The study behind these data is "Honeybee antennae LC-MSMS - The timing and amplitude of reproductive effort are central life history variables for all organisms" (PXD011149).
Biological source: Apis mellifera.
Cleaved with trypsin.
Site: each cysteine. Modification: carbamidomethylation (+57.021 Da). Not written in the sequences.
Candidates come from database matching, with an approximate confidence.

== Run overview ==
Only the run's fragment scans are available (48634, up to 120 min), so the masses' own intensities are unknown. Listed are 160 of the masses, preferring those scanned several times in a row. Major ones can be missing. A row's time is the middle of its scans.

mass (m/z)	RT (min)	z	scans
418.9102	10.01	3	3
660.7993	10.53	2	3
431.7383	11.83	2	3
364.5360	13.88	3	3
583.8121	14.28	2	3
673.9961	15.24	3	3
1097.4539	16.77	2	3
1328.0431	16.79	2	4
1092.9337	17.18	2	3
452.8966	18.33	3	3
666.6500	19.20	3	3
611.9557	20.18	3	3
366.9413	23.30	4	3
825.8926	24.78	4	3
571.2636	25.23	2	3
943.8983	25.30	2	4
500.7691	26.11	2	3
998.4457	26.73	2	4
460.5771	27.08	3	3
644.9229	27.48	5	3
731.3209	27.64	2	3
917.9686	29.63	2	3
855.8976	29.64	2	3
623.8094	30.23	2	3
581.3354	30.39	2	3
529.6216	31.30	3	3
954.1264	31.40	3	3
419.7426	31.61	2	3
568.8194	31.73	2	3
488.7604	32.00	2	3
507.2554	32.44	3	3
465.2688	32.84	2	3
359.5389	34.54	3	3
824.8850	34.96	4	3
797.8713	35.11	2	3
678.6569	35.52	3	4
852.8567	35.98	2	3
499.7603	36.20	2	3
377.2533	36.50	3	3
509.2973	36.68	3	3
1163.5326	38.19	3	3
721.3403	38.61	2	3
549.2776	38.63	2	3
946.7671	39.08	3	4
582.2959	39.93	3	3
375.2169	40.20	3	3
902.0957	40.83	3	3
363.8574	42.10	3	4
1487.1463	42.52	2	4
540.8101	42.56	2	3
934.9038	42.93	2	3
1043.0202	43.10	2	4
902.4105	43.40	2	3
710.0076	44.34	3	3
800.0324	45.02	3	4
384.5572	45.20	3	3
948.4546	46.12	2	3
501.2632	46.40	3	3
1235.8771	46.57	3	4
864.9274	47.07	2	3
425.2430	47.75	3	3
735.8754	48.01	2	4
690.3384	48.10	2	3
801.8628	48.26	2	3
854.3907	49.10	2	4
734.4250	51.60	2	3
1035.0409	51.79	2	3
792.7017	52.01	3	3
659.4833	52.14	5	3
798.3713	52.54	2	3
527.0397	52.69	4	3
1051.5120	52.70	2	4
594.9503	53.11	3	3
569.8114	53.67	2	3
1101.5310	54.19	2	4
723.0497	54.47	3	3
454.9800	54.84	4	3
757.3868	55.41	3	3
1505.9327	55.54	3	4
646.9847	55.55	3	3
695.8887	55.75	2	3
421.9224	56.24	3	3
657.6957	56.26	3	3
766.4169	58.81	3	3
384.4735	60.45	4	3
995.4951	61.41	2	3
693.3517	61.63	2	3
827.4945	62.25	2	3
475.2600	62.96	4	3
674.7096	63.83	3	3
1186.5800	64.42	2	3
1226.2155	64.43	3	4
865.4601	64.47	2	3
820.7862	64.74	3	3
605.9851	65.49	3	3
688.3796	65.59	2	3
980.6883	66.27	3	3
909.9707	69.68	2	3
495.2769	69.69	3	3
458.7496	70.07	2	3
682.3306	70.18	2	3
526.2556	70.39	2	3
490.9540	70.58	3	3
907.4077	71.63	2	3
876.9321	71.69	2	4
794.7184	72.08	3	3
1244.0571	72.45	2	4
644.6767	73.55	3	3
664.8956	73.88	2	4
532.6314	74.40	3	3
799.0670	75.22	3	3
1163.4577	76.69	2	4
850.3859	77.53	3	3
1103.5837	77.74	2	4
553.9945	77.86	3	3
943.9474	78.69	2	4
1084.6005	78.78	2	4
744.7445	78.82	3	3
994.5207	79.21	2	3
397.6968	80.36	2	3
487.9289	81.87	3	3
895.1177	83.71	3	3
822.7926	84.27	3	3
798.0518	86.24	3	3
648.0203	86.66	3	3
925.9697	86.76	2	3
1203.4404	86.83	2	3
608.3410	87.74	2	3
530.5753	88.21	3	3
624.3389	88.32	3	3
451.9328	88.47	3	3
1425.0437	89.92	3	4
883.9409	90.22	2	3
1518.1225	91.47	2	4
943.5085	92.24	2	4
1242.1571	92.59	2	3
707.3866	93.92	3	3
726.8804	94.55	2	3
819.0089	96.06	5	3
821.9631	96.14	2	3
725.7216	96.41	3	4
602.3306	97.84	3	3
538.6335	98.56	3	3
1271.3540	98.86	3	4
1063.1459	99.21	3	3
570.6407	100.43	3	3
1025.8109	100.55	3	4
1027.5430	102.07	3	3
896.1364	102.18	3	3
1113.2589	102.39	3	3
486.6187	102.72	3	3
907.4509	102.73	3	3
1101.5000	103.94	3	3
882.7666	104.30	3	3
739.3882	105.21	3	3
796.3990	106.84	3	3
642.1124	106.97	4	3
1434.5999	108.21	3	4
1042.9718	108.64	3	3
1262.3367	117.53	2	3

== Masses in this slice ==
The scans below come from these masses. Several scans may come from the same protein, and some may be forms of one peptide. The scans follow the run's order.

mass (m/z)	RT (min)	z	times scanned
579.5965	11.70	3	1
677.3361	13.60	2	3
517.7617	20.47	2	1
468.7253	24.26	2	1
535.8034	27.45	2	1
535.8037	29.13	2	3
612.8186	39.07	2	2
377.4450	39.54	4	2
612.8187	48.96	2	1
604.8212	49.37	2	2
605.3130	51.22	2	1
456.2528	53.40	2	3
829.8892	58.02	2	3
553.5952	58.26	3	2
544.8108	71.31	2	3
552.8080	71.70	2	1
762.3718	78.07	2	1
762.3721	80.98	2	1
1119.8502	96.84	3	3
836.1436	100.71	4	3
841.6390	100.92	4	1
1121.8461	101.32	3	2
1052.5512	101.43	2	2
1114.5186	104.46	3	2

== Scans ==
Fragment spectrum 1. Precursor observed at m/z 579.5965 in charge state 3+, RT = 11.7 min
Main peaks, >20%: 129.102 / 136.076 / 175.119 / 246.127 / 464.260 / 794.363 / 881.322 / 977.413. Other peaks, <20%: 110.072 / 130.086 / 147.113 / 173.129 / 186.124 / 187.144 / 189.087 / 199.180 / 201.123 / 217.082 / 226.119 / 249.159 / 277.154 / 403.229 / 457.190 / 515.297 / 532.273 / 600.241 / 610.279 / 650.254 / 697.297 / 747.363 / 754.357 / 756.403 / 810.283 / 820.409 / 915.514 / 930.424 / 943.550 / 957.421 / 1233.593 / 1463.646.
Top hit: CIDDKKDDNTELDR (99%)
Fragment ions: y1 at 175.119, a2 at 246.127, y3 at 403.229, y4 at 532.273, y6 at 747.363, y8 at 977.413, y10 at 1233.593, y12 at 1463.646

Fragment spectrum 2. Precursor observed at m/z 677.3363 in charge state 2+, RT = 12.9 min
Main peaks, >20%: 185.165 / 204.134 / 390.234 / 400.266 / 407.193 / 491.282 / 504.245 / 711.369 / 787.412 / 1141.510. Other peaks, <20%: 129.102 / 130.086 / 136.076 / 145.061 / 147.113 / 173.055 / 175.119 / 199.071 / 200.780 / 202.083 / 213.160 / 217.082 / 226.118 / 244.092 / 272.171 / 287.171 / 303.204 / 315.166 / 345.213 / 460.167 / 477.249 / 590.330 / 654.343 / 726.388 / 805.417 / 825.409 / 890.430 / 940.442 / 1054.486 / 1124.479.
Top hit: VISNDNGYTSVGK (99%)
Fragment ions: y1-H2O at 129.102, y1-NH3 at 130.086, Y immonium at 136.076, y1 at 147.113, a2 at 185.165, int(SN) at 202.083, y2 at 204.134, b2 at 213.160, y3 at 303.204, int(ISN) at 315.166, y4 at 390.234, y5 at 491.282, y6 at 654.343, y7 at 711.369, y8 at 825.409, y9 at 940.442, y10 at 1054.486, y11-NH3 at 1124.479, y11 at 1141.510

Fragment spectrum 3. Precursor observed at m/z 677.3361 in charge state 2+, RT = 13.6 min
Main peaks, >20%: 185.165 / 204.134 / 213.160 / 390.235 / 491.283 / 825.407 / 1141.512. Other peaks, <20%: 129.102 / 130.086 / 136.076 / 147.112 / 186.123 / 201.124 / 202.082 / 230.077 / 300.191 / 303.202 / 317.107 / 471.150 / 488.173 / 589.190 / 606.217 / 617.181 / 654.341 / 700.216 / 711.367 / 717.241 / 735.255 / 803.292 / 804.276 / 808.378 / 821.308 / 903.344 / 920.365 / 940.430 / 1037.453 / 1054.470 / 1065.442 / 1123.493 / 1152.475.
Same precursor as scan 2. The peaks in common include scan 2's y4, y5, y6, y7, y8, y9, y10 and y11.
Top hit: VISNDNGYTSVGK (99%)
Fragment ions: y1-H2O at 129.102, y1-NH3 at 130.086, Y immonium at 136.076, y1 at 147.112, a2 at 185.165, y2-H2O at 186.123, int(IS) at 201.124, int(SN) at 202.082, y2 at 204.134, b2 at 213.160, int(ND) at 230.077, b3 at 300.191, y3 at 303.202, int(SND) at 317.107, y4 at 390.235, y5 at 491.283, y6 at 654.341, y7 at 711.367, y8-NH3 at 808.378, y8 at 825.407, y9 at 940.430, y10-NH3 at 1037.453, y10 at 1054.470, y11-H2O at 1123.493, y11 at 1141.512

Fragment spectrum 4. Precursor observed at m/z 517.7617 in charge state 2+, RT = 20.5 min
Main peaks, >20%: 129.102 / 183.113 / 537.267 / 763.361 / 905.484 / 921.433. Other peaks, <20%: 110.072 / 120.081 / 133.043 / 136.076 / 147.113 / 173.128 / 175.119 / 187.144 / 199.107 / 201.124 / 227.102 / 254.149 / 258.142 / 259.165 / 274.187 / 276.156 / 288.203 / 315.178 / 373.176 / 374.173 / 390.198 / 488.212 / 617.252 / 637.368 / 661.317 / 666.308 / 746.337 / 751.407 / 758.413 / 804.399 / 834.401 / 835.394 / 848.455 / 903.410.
Top hit: ISAPEFNEK (99%)
Fragment ions: F immonium at 120.081, y1-H2O at 129.102, y1 at 147.113, a2 at 173.128, b2-H2O at 183.113, int(PE-CO) at 199.107, b2 at 201.124, int(PE) at 227.102, b3-H2O at 254.149, y2-H2O at 258.142, y2 at 276.156, y3-NH3 at 373.176, int(PEF) at 374.173, y3 at 390.198, int(PEFN) at 488.212, y4 at 537.267, y5 at 666.308, y6-NH3 at 746.337, y6 at 763.361, y7 at 834.401, y8-H2O at 903.410, y8 at 921.433

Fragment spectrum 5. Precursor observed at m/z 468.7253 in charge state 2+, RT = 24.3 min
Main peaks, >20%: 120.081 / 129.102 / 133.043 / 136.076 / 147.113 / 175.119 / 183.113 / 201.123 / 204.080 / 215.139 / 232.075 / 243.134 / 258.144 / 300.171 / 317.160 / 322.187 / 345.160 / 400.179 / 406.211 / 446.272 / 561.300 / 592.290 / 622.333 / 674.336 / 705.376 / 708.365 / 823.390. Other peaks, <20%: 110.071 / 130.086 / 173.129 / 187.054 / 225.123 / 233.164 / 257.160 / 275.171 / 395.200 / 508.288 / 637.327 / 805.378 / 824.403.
Top hit: CALWMQK (99%)
Fragment ions: y1-H2O at 129.102, y1-NH3 at 130.086, a1 at 133.043, y1 at 147.113, a2 at 204.080, b2 at 232.075, y2-H2O at 257.160, y2-NH3 at 258.144, y2 at 275.171, b3 at 345.160, y3 at 406.211, y4 at 592.290, y5 at 705.376

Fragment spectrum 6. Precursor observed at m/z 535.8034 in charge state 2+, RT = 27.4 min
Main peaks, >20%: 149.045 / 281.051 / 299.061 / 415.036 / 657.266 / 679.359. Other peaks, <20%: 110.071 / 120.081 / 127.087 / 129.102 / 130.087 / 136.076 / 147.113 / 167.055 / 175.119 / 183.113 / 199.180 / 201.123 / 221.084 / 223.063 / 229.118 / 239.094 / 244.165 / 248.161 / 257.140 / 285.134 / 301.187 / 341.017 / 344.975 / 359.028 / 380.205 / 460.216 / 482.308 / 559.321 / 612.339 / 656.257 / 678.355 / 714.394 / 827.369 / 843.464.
Top hit: HFITLSQPK (90%)
Fragment ions: H immonium at 110.071, F immonium at 120.081, y1-H2O at 129.102, y1-NH3 at 130.087, y1 at 147.113, y2 at 244.165, a2 at 257.140, b2 at 285.134, b3-H2O at 380.205, b5 at 612.339

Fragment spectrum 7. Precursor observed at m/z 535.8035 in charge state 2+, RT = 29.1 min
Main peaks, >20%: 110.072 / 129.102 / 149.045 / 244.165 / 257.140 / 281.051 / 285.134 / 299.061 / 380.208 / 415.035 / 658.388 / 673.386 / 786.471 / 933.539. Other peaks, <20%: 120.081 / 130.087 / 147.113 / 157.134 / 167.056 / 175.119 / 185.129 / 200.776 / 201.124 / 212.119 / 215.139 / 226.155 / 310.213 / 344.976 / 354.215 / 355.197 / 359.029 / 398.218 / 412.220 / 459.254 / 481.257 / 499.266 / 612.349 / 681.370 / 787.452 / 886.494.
The same precursor as scan 6, but 2 min later. Shared peaks include scan 6's b2, b5, y1 and y2.
Top hit: HFITLSQPK (99%)
Fragment ions: H immonium at 110.072, F immonium at 120.081, y1-H2O at 129.102, y1-NH3 at 130.087, y1 at 147.113, int(LS) at 201.124, int(IT) at 215.139, y2-H2O at 226.155, y2 at 244.165, a2 at 257.140, b2 at 285.134, y3-H2O at 354.215, y3-NH3 at 355.197, b3-H2O at 380.208, b3 at 398.218, y4 at 459.254, b4-H2O at 481.257, b4 at 499.266, b5 at 612.349, y6 at 673.386, b6-H2O at 681.370, y7 at 786.471, y8 at 933.539

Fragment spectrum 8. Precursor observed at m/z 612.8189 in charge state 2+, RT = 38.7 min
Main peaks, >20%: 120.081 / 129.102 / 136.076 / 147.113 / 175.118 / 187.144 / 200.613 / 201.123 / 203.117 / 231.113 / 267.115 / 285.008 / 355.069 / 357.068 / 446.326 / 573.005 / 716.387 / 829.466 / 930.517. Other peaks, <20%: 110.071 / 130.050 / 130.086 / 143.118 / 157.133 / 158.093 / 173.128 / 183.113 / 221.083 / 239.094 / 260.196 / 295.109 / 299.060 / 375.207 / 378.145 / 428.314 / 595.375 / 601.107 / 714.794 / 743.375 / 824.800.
Top hit: M(+15.99)FTIENNVLK (99%)
Fragment ions: F immonium at 120.081, y1-H2O at 129.102, y1-NH3 at 130.086, y1 at 147.113, b2-CH4SO at 231.113, y2 at 260.196, a2 at 267.115, b2 at 295.109, b3-H2O at 378.145, y6 at 716.387, y7 at 829.466, y8 at 930.517

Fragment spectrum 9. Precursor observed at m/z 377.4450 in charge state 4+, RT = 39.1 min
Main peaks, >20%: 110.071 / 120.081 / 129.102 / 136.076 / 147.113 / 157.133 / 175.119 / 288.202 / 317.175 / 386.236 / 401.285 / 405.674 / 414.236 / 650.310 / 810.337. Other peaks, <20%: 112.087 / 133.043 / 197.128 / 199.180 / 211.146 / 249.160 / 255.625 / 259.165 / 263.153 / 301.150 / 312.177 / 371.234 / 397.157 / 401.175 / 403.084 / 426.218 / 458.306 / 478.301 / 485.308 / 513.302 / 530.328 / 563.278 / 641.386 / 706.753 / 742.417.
Top hit: KGDIVAICSHNHR (99%)
Fragment ions: H immonium at 110.071, R-NH3 immonium at 112.087, C(cam) immonium at 133.043, y1 at 175.119, b3 at 301.150, y2 at 312.177, a4 at 386.236, y6-NH3(2+) at 397.157, y6(2+) at 405.674, b4 at 414.236, y3 at 426.218, a5 at 485.308, b5 at 513.302, y4 at 563.278, y5 at 650.310, y6 at 810.337

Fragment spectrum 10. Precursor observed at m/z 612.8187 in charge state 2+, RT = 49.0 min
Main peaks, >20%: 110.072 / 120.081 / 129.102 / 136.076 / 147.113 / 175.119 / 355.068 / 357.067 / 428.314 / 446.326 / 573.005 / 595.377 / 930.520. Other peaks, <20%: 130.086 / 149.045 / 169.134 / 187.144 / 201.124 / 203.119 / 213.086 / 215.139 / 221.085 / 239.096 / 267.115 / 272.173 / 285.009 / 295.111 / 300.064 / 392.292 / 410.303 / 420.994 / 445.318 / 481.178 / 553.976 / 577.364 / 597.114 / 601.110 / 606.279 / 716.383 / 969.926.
The same precursor as scan 8, but 10 min later. Recurring here: scan 8's b2, y1, y6 and y8.
Top hit: M(+15.99)FTIENNVLK (90%)
Fragment ions: F immonium at 120.081, y1-H2O at 129.102, y1-NH3 at 130.086, y1 at 147.113, a2 at 267.115, b2 at 295.111, y6 at 716.383, y8 at 930.520

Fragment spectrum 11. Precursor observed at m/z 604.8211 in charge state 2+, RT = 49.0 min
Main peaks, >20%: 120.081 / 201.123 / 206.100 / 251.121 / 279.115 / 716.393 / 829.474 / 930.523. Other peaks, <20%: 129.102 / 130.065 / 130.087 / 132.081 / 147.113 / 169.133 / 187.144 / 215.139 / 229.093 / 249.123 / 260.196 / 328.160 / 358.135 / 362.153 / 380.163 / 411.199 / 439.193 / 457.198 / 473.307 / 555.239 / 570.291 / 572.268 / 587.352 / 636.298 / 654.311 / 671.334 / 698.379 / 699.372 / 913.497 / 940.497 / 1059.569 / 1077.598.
Compared with scan 10, this peptide measures about 16.00 Da lighter. Recurring here: that scan's y1, y6 and y8. Shifted by that mass: scan 10's b2 to 279.115.
Top hit: MFTIENNVLK (99%)
Fragment ions: F immonium at 120.081, y1-H2O at 129.102, y1-NH3 at 130.087, y1 at 147.113, int(TI-CO) at 187.144, int(TI) at 215.139, int(NN) at 229.093, int(FT) at 249.123, a2 at 251.121, y2 at 260.196, b2 at 279.115, int(NNV) at 328.160, int(ENN) at 358.135, b3-H2O at 362.153, b3 at 380.163, y4 at 473.307, y5 at 587.352, y6-H2O at 698.379, y6-NH3 at 699.372, y6 at 716.393, y7 at 829.474, y8-NH3 at 913.497, y8 at 930.523, y9-H2O at 1059.569, y9 at 1077.598

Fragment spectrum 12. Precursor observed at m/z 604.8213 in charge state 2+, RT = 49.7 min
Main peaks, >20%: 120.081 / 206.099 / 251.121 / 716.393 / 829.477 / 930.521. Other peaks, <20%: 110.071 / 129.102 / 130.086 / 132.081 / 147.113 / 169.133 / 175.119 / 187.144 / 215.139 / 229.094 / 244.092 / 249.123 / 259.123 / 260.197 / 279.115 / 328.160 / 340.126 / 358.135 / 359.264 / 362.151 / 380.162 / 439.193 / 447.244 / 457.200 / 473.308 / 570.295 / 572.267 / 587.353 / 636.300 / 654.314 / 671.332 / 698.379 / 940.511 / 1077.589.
The same precursor as scan 11. Recurring here: that scan's y1, y2, y4, y5, y6, y7, y8 and y9.
Top hit: MFTIENNVLK (99%)
Fragment ions: F immonium at 120.081, y1-H2O at 129.102, y1-NH3 at 130.086, y1 at 147.113, int(TI-CO) at 187.144, int(TI) at 215.139, int(NN) at 229.094, int(EN) at 244.092, int(FT) at 249.123, a2 at 251.121, y2 at 260.197, b2 at 279.115, int(NNV) at 328.160, int(ENN-H2O) at 340.126, int(ENN) at 358.135, y3 at 359.264, b3-H2O at 362.151, b3 at 380.162, int(ENNV) at 457.200, y4 at 473.308, y5 at 587.353, y6-H2O at 698.379, y6 at 716.393, y7 at 829.477, y8 at 930.521, y9 at 1077.589

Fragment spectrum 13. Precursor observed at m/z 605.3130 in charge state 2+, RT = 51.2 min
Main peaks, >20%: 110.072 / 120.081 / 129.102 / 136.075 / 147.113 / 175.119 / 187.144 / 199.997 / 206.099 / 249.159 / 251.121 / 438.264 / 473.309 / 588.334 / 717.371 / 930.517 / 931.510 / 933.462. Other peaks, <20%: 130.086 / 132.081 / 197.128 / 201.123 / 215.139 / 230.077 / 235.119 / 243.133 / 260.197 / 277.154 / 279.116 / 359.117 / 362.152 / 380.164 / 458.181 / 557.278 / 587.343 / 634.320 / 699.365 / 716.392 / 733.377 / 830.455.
Relative to scan 12, this peptide measures about 0.98 Da heavier. Recurring here: that scan's b2, b3, y1, y2 and y4. Shifted by that mass: scan 12's y5 to 588.334, y6 to 717.371, y7 to 830.455, y8 to 931.510.
Top hit: MFTIEN(+0.98)NVLK (95%) / MFTIENN(+0.98)VLK (5%)
Fragment ions, taking the likeliest candidate: F immonium at 120.081, y1-H2O at 129.102, y1-NH3 at 130.086, y1 at 147.113, int(TI-CO) at 187.144, int(TI-H2O) at 197.128, int(TI) at 215.139, int(N(+0.98)N) at 230.077, int(IE) at 243.133, a2 at 251.121, y2 at 260.197, b2 at 279.116, int(EN(+0.98)N) at 359.117, b3-H2O at 362.152, b3 at 380.164, y4 at 473.309, y5 at 588.334, y6-H2O at 699.365, y6 at 717.371, y7 at 830.455, y8 at 931.510

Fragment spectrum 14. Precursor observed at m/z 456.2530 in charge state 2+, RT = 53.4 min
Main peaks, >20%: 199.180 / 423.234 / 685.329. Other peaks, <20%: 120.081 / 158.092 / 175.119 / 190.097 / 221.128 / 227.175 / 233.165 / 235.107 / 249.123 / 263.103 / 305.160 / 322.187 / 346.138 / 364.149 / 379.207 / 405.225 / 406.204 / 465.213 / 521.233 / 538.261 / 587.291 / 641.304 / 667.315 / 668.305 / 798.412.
Top hit: LIFDTFR (99%)
Fragment ions: F immonium at 120.081, y1-NH3 at 158.092, y1 at 175.119, a2 at 199.180, int(TF-CO) at 221.128, b2 at 227.175, int(FD-CO) at 235.107, int(TF) at 249.123, int(FD) at 263.103, y2-NH3 at 305.160, y2 at 322.187, int(FDT-H2O) at 346.138, int(FDT) at 364.149, y3-H2O at 405.225, y3-NH3 at 406.204, y3 at 423.234, y4-NH3 at 521.233, y4 at 538.261, y5-H2O at 667.315, y5-NH3 at 668.305, y5 at 685.329, y6 at 798.412

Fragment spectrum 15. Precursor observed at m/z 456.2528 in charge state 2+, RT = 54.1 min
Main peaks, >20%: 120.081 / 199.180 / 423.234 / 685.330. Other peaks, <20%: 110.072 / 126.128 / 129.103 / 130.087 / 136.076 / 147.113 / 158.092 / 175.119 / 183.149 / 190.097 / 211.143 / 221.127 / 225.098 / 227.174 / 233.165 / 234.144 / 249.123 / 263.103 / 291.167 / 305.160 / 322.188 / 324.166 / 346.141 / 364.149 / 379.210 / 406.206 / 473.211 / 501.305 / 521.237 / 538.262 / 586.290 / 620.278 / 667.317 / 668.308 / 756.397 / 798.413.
The same precursor as scan 14. Shared peaks include scan 14's b2, y1, y2, y3, y4, y5 and y6.
Top hit: LIFDTFR (99%)
Fragment ions: F immonium at 120.081, y1-NH3 at 158.092, y1 at 175.119, a2 at 199.180, int(TF-CO) at 221.127, b2 at 227.174, int(TF) at 249.123, int(FD) at 263.103, y2-NH3 at 305.160, y2 at 322.188, int(FDT-H2O) at 346.141, int(FDT) at 364.149, y3-NH3 at 406.206, y3 at 423.234, y4-NH3 at 521.237, y4 at 538.262, y5-H2O at 667.317, y5-NH3 at 668.308, y5 at 685.330, y6 at 798.413

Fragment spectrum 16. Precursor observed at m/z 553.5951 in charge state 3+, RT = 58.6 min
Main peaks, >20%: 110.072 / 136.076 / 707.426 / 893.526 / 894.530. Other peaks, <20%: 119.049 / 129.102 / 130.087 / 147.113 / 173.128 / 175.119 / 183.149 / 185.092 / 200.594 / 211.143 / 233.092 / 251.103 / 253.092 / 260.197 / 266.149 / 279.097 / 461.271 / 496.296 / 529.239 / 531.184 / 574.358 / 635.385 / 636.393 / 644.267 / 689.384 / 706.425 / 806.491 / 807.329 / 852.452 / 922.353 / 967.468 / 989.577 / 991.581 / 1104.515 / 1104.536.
Top hit: YDYLHDYDISNLK (99%)
Fragment ions: H immonium at 110.072, y1-H2O at 129.102, y1-NH3 at 130.087, Y immonium at 136.076, y1 at 147.113, a2 at 251.103, int(HD) at 253.092, y2 at 260.197, b2 at 279.097, y4 at 461.271, int(DYLH) at 529.239, int(HDYD) at 531.184, y5 at 574.358, y6 at 689.384, b6 at 807.329, y7 at 852.452, y8 at 967.468, y9 at 1104.536

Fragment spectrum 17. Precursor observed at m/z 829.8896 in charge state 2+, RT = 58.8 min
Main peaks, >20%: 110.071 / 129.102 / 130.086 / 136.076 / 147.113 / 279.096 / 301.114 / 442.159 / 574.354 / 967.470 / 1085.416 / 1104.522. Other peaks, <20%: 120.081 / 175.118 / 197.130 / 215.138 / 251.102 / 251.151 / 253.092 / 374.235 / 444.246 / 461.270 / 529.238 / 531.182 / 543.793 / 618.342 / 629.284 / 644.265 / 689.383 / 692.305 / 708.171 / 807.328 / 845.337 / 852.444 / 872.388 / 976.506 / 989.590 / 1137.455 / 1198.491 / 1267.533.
The same neutral mass as scan 16, at another charge and at about the same time. Recurring here: scan 16's b6, y1, y4, y5, y6, y7, y8 and y9.
Top hit: YDYLHDYDISNLK (99%)
Fragment ions: H immonium at 110.071, y1-H2O at 129.102, y1-NH3 at 130.086, Y immonium at 136.076, y1 at 147.113, a2 at 251.102, int(LH) at 251.151, int(HD) at 253.092, b2 at 279.096, y3 at 374.235, b3 at 442.159, y4-NH3 at 444.246, y4 at 461.270, int(DYLH) at 529.238, int(HDYD) at 531.182, y5 at 574.354, y6 at 689.383, b5 at 692.305, b6 at 807.328, y7 at 852.444, y8 at 967.470, b8 at 1085.416, y9 at 1104.522, b9 at 1198.491, b10-H2O at 1267.533

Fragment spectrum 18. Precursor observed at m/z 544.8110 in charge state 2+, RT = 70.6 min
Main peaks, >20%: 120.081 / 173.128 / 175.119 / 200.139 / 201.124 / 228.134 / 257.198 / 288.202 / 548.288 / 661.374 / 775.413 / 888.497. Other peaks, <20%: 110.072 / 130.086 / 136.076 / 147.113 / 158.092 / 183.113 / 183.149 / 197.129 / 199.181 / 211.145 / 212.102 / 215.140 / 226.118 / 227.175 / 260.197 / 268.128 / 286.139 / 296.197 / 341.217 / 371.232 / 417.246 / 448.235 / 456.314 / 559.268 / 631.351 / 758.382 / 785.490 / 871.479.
Top hit: SILNIMELR (99%)
Fragment ions: y1-NH3 at 158.092, a2 at 173.128, y1 at 175.119, b2-H2O at 183.113, int(IL-CO) at 199.181, int(LN-CO) at 200.139, b2 at 201.124, int(IL) at 227.175, int(LN) at 228.134, y2 at 288.202, b3-H2O at 296.197, int(ILN) at 341.217, y3 at 417.246, y4 at 548.288, y5 at 661.374, y6-NH3 at 758.382, y6 at 775.413, y7-NH3 at 871.479, y7 at 888.497

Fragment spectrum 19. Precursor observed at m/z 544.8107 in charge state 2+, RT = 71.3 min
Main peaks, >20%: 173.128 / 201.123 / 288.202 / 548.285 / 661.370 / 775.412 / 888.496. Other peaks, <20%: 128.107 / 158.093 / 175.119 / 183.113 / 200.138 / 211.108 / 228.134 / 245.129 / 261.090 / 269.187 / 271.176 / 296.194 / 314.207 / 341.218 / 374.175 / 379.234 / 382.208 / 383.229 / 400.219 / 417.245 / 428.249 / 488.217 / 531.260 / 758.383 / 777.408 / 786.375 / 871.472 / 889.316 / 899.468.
Same precursor as scan 18. The peaks in common include that scan's b2, y1, y2, y3, y4, y5, y6 and y7.
Top hit: SILNIMELR (99%)
Fragment ions: y1-NH3 at 158.093, a2 at 173.128, y1 at 175.119, b2-H2O at 183.113, int(LN-CO) at 200.138, b2 at 201.123, int(LN) at 228.134, int(IM) at 245.129, int(ME) at 261.090, y2-NH3 at 271.176, y2 at 288.202, b3-H2O at 296.194, b3 at 314.207, int(ILN) at 341.218, int(IME) at 374.175, y3-NH3 at 400.219, y3 at 417.245, b4 at 428.249, int(NIME) at 488.217, y4-NH3 at 531.260, y4 at 548.285, y5 at 661.370, y6-NH3 at 758.383, y6 at 775.412, y7-NH3 at 871.472, y7 at 888.496

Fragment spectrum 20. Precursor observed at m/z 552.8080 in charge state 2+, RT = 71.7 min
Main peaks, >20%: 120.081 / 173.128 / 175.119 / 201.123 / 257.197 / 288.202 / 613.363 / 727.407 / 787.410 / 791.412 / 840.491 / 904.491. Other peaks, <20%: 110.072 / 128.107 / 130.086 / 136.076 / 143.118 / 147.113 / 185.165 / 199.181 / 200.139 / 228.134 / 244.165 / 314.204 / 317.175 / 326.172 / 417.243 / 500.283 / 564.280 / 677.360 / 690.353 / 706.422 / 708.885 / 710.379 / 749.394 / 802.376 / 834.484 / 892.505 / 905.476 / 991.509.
Against scan 18, this peptide measures about 15.99 Da heavier. Shared peaks include that scan's b2, y1, y2 and y3. Shifted by that mass: scan 18's y4 to 564.280, y5 to 677.360, y6 to 791.412, y7 to 904.491.
Top hit: SILNIM(+15.99)ELR (99%)
Fragment ions: a2 at 173.128, y1 at 175.119, int(LN-CO) at 200.139, b2 at 201.123, int(LN) at 228.134, y2 at 288.202, b3 at 314.204, y3 at 417.243, y8-H2O(2+) at 500.283, y4 at 564.280, y5-CH4SO at 613.363, y5 at 677.360, y6-CH4SO at 727.407, y6 at 791.412, y7-CH4SO at 840.491, y7 at 904.491

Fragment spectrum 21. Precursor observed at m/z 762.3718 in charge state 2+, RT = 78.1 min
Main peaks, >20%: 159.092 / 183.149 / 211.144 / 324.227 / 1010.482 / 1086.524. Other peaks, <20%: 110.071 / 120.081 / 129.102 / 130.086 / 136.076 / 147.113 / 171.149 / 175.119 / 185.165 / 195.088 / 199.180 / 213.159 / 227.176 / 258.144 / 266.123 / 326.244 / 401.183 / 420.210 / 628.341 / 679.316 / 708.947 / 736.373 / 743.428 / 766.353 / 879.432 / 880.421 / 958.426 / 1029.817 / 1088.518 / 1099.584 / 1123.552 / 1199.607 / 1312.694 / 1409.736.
Top hit: VDWIMLSTSMANR (99%)
Fragment ions: W immonium at 159.092, y1 at 175.119, b3 at 401.183, y6 at 679.316, y7 at 766.353, y8 at 879.432, y9 at 1010.482, y10 at 1123.552

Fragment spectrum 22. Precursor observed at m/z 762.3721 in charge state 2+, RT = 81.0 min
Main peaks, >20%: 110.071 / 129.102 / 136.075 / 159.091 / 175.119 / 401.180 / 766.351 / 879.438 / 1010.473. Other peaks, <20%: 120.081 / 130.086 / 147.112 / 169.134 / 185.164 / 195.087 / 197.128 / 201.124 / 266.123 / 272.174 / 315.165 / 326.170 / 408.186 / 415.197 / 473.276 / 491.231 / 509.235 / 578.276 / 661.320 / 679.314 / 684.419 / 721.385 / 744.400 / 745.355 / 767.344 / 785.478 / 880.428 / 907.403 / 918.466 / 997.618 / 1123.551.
The same precursor as scan 21, but 3 min later. Shared peaks include scan 21's b3, y1, y6, y7, y8, y9 and y10.
Top hit: VDWIMLSTSMANR (99%)
Fragment ions: W immonium at 159.091, y1 at 175.119, int(LS) at 201.124, b3 at 401.180, int(DWI) at 415.197, y4 at 491.231, y5 at 578.276, y6-H2O at 661.320, y6 at 679.314, y7 at 766.351, y8 at 879.438, y9 at 1010.473, y10 at 1123.551

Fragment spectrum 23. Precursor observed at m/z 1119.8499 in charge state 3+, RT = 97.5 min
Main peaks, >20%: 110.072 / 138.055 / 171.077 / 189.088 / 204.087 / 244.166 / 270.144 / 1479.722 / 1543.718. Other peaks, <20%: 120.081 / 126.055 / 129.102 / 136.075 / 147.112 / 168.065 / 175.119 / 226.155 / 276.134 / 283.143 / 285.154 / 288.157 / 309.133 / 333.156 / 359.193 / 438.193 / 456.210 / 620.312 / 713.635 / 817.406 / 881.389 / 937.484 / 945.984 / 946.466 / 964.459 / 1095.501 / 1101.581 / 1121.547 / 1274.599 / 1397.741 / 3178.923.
Top hit: STVANFQCTDIDDPLHTGLIM(+15.99)FSSGTTGMPK (50%) / STVANFQCTDIDDPLHTGLIMFSSGTTGM(+15.99)PK (10%) / other (40%)
Fragment ions, taking the likeliest candidate: H immonium at 110.072, F immonium at 120.081, y1-H2O at 129.102, y1 at 147.112, b2-H2O at 171.077, b2 at 189.088, y2-H2O at 226.155, y2 at 244.166, b3-H2O at 270.144, int(FQ) at 276.134, int(VAN) at 285.154, b3 at 288.157, int(ANF) at 333.156, b4 at 359.193, b5-NH3 at 456.210, b6 at 620.312, y18(2+) at 945.984

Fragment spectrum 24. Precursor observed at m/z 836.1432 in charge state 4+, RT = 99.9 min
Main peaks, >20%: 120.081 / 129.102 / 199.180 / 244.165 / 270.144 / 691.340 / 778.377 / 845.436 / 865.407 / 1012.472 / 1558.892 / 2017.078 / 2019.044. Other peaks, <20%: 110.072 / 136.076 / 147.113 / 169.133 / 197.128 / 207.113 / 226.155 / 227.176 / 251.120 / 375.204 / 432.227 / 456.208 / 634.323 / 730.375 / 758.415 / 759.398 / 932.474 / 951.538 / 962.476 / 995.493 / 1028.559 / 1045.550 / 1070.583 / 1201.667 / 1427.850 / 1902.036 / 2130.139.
Top hit: STVANFQCTDIDDPLHTGLIMFSSGTTGMPK (90%)
Fragment ions: H immonium at 110.072, F immonium at 120.081, y1-H2O at 129.102, y1 at 147.113, int(LI-CO) at 199.180, y2-H2O at 226.155, int(LI) at 227.176, y2 at 244.165, b3-H2O at 270.144, y3 at 375.204, y4 at 432.227, b5-NH3 at 456.208, y6 at 634.323, y7 at 691.340, y8 at 778.377, y9 at 865.407, y19(2+) at 995.493, y10 at 1012.472

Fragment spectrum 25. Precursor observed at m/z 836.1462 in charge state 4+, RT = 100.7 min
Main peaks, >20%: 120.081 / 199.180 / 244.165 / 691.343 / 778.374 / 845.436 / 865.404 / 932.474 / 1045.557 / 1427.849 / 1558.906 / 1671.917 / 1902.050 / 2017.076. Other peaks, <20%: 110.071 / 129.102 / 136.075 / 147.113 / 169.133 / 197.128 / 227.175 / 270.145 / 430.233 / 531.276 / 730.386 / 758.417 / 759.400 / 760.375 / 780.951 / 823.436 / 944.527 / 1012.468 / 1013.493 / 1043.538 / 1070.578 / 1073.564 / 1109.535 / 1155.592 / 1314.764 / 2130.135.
The same precursor as scan 24. Recurring here: scan 24's y1, y2, y7, y8, y9 and y10.
Top hit: STVANFQCTDIDDPLHTGLIMFSSGTTGMPK (60%) / other (40%)
Fragment ions: H immonium at 110.071, F immonium at 120.081, y1-H2O at 129.102, y1 at 147.113, y2 at 244.165, b3-H2O at 270.145, y7 at 691.343, y8 at 778.374, y9 at 865.404, y10 at 1012.468, y21(2+) at 1109.535

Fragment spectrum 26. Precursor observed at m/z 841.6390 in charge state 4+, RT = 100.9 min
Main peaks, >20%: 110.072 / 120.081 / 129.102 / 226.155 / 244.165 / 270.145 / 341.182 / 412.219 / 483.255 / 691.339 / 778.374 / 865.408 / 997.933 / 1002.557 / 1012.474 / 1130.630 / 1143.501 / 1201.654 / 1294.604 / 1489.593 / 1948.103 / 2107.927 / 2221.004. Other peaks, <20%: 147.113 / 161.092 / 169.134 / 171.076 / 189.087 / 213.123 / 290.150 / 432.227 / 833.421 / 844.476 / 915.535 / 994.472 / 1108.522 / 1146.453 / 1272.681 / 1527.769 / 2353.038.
Top hit: STVANFQCTDIDDPLHTGLIMFSSGTTGMPK + a sodium ion in place of a proton (+21.982 Da) (site open) (40%) / other (60%)
Fragment ions: H immonium at 110.072, F immonium at 120.081, y1-H2O at 129.102, y1 at 147.113, a2 at 161.092, b2-H2O at 171.076, b2 at 189.087, y2-H2O at 226.155, y2 at 244.165, b3-H2O at 270.145, b4-H2O at 341.182, y4 at 432.227, y7 at 691.339, y8 at 778.374, y9 at 865.408, y10-H2O at 994.472, b18(2+) at 997.933, y10 at 1012.474, y11 at 1143.501, b10 at 1146.453, b13 at 1489.593, y15 at 1527.769, b19 at 2107.927, b20 at 2221.004

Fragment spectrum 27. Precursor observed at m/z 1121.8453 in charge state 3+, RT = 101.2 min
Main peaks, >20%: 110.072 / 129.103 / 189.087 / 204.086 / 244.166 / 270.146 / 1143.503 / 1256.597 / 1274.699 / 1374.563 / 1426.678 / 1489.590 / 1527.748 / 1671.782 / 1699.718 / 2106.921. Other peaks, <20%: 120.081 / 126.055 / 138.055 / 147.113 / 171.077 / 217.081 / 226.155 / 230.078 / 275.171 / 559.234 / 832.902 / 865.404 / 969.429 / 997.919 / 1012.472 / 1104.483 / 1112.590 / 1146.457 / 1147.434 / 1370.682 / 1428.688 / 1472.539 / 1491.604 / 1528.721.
Top hit: STVANFQCTDIDDPLHTGLIMFSSGTTGMPK, carrying a sodium ion in place of a proton (+21.982 Da) at an undetermined site (40%) / other (60%)
Fragment ions: H immonium at 110.072, F immonium at 120.081, y1-H2O at 129.103, y1 at 147.113, b2-H2O at 171.077, b2 at 189.087, y2-H2O at 226.155, y2 at 244.166, b3-H2O at 270.146, y16(2+) at 832.902, y9 at 865.404, b17(2+) at 969.429, b18(2+) at 997.919, y10 at 1012.472, y11 at 1143.503, b10 at 1146.457, y12 at 1256.597, b12 at 1374.563, b13-NH3 at 1472.539, b13 at 1489.590, y15 at 1527.748, b15 at 1699.718

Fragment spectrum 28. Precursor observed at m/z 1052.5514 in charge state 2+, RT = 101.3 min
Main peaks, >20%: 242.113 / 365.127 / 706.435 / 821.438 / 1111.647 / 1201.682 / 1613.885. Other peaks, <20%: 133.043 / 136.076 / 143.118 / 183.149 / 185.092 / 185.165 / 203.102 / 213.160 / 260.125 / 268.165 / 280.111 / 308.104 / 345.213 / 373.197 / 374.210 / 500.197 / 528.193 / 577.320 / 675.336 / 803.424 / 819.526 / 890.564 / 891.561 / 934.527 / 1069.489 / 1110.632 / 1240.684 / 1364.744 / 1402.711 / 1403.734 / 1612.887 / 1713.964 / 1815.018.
Top hit: LVCFGYYPGIIPFSETLK (90%)
Fragment ions: C(cam) immonium at 133.043, Y immonium at 136.076, a2 at 185.165, b2 at 213.160, int(PGI) at 268.165, int(CFG) at 365.127, int(CFGY) at 528.193, y5 at 577.320, int(PFSETL) at 675.336, y7-H2O at 803.424, y7 at 821.438, y8 at 934.527, y11 at 1201.682, y12 at 1364.744

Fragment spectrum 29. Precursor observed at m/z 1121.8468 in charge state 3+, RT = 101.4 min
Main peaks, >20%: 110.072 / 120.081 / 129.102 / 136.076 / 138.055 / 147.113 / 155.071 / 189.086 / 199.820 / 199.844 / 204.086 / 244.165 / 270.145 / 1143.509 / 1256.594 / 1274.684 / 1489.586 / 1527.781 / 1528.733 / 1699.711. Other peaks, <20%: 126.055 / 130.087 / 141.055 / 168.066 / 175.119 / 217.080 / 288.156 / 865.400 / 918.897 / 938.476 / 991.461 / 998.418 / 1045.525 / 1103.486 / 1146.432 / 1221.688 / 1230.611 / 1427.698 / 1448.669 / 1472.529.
Top hit: STVANFQCTDIDDPLHTGLIMFSSGTTGMPK, carrying a sodium ion in place of a proton (+21.982 Da) at an undetermined site (40%) / other (60%)
Fragment ions: H immonium at 110.072, F immonium at 120.081, y1-H2O at 129.102, y1-NH3 at 130.087, y1 at 147.113, b2 at 189.086, y2 at 244.165, b3-H2O at 270.145, b3 at 288.156, y9 at 865.400, b16(2+) at 918.897, y11 at 1143.509, b10 at 1146.432, y12 at 1256.594, b13 at 1489.586, y15 at 1527.781, b15 at 1699.711

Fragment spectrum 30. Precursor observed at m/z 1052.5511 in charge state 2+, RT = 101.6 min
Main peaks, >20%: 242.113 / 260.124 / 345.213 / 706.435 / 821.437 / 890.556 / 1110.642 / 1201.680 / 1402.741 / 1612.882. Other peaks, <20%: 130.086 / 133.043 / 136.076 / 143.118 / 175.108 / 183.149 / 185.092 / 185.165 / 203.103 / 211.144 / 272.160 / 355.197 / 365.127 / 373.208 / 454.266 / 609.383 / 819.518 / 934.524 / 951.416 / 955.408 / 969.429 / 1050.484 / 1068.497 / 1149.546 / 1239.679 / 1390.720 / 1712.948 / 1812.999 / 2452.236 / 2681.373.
Same precursor as scan 28 and at about the same time. Shared peaks include scan 28's y7, y8 and y11.
Top hit: LVCFGYYPGIIPFSETLK (60%) / other (40%)
Fragment ions: y1-NH3 at 130.086, C(cam) immonium at 133.043, Y immonium at 136.076, a2 at 185.165, y7 at 821.437, y8 at 934.524, y11 at 1201.680
Probably mixed in: TTGIVLDSGDGVSHTVPIYEGYALPHAILR [z=3] - b2 at 203.103, b3 at 260.124, b4 at 373.208, y5 at 609.383, y6 at 706.435, y7 at 819.518, y8 at 890.556, y10 at 1110.642, y11 at 1239.679, y12 at 1402.741, y14 at 1612.882, y16 at 1812.999

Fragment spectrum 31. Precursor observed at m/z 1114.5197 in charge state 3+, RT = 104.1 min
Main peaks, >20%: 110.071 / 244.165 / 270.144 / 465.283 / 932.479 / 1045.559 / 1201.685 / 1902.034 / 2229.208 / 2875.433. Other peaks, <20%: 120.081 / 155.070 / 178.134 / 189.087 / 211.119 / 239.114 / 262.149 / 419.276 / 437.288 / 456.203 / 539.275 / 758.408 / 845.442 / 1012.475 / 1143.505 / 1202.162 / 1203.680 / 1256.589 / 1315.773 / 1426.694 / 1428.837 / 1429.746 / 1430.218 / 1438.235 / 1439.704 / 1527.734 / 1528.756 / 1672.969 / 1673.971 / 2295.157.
Top hit: STVANFQCTDIDDPLHTGLIMFSSGTTGMPK (60%) / other (40%)
Fragment ions: H immonium at 110.071, F immonium at 120.081, b2 at 189.087, y2 at 244.165, b3-H2O at 270.144, b5-NH3 at 456.203, y10 at 1012.475, y11 at 1143.505, y12 at 1256.589, y14 at 1426.694, y15 at 1527.734

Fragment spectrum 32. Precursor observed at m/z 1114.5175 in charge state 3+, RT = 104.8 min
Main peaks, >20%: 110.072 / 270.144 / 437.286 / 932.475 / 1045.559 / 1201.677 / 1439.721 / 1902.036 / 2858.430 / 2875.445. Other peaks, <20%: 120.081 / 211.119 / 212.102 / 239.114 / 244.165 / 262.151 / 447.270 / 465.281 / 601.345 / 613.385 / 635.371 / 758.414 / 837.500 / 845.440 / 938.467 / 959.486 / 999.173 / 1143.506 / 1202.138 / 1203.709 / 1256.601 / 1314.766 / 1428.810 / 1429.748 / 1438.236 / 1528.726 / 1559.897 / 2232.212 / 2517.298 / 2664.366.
Top hit: STVANFQCTDIDDPLHTGLIMFSSGTTGMPK (60%) / other (40%)
Fragment ions: H immonium at 110.072, F immonium at 120.081, y2 at 244.165, b3-H2O at 270.144, y11 at 1143.506, y12 at 1256.601

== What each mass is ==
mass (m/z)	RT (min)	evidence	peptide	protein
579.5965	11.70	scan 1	CIDDKKDDNTELDR	Luciferin 4-monooxygenase isoform X1 (A0A7M7FZS7)
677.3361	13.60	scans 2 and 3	VISNDNGYTSVGK	Luciferin 4-monooxygenase isoform X1 (A0A7M7FZS7)
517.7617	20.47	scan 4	ISAPEFNEK	Luciferin 4-monooxygenase isoform X1 (A0A7M7FZS7)
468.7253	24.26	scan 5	CALWMQK	Luciferin 4-monooxygenase isoform X1 (A0A7M7FZS7)
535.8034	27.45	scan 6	HFITLSQPK	Luciferin 4-monooxygenase isoform X1 (A0A7M7FZS7)
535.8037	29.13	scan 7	HFITLSQPK	Luciferin 4-monooxygenase isoform X1 (A0A7M7FZS7)
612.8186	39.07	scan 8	M(+15.99)FTIENNVLK	Luciferin 4-monooxygenase isoform X1 (A0A7M7FZS7)
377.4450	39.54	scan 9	KGDIVAICSHNHR	Luciferin 4-monooxygenase isoform X1 (A0A7M7FZS7)
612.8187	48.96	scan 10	M(+15.99)FTIENNVLK	Luciferin 4-monooxygenase isoform X1 (A0A7M7FZS7)
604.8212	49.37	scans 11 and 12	MFTIENNVLK	Luciferin 4-monooxygenase isoform X1 (A0A7M7FZS7)
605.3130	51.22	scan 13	MFTIEN(+0.98)NVLK (site uncertain)	Luciferin 4-monooxygenase isoform X1 (A0A7M7FZS7)
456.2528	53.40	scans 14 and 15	LIFDTFR	Luciferin 4-monooxygenase isoform X1 (A0A7M7FZS7)
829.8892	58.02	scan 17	YDYLHDYDISNLK	Luciferin 4-monooxygenase isoform X1 (A0A7M7FZS7)
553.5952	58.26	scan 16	YDYLHDYDISNLK	Luciferin 4-monooxygenase isoform X1 (A0A7M7FZS7)
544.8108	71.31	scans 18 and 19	SILNIMELR	Luciferin 4-monooxygenase isoform X1 (A0A7M7FZS7)
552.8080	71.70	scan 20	SILNIM(+15.99)ELR	Luciferin 4-monooxygenase isoform X1 (A0A7M7FZS7)
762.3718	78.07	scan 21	VDWIMLSTSMANR	Luciferin 4-monooxygenase isoform X1 (A0A7M7FZS7)
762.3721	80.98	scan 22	VDWIMLSTSMANR	Luciferin 4-monooxygenase isoform X1 (A0A7M7FZS7)
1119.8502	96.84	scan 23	STVANFQCTDIDDPLHTGLIM(+15.99)FSSGTTGMPK (uncertain)	Luciferin 4-monooxygenase isoform X1 (A0A7M7FZS7), if the peptide is right
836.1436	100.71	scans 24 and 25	STVANFQCTDIDDPLHTGLIMFSSGTTGMPK	Luciferin 4-monooxygenase isoform X1 (A0A7M7FZS7)
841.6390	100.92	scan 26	STVANFQCTDIDDPLHTGLIMFSSGTTGMPK plus a sodium ion in place of a proton (+21.982 Da), site not determined (only a guess)	Luciferin 4-monooxygenase isoform X1 (A0A7M7FZS7), if the peptide is right
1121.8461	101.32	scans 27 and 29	STVANFQCTDIDDPLHTGLIMFSSGTTGMPK with a sodium ion in place of a proton (+21.982 Da); the site is not settled (only a guess)	Luciferin 4-monooxygenase isoform X1 (A0A7M7FZS7), if the peptide is right
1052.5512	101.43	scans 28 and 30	LVCFGYYPGIIPFSETLK	Luciferin 4-monooxygenase isoform X1 (A0A7M7FZS7)
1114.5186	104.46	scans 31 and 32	STVANFQCTDIDDPLHTGLIMFSSGTTGMPK (uncertain)	Luciferin 4-monooxygenase isoform X1 (A0A7M7FZS7), if the peptide is right

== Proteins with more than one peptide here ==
- Scans 1, 2, 3, 4, 5, 6, 7, 8, 9, 10, 11, 12, 13, 14, 15, 16, 17, 18, 19, 20, 21, 22, 24 and 28: 13 peptides of Luciferin 4-monooxygenase isoform X1 (726362, A0A7M7FZS7). These scans cover residues 2-25, 28-47, 76-82, 87-99, 129-137, 162-179, 184-214, 222-230, 266-274, 285-297 and 301-313 of its 547 residues. Scans 23, 25, 26, 27, 29, 30, 31 and 32 may belong here too.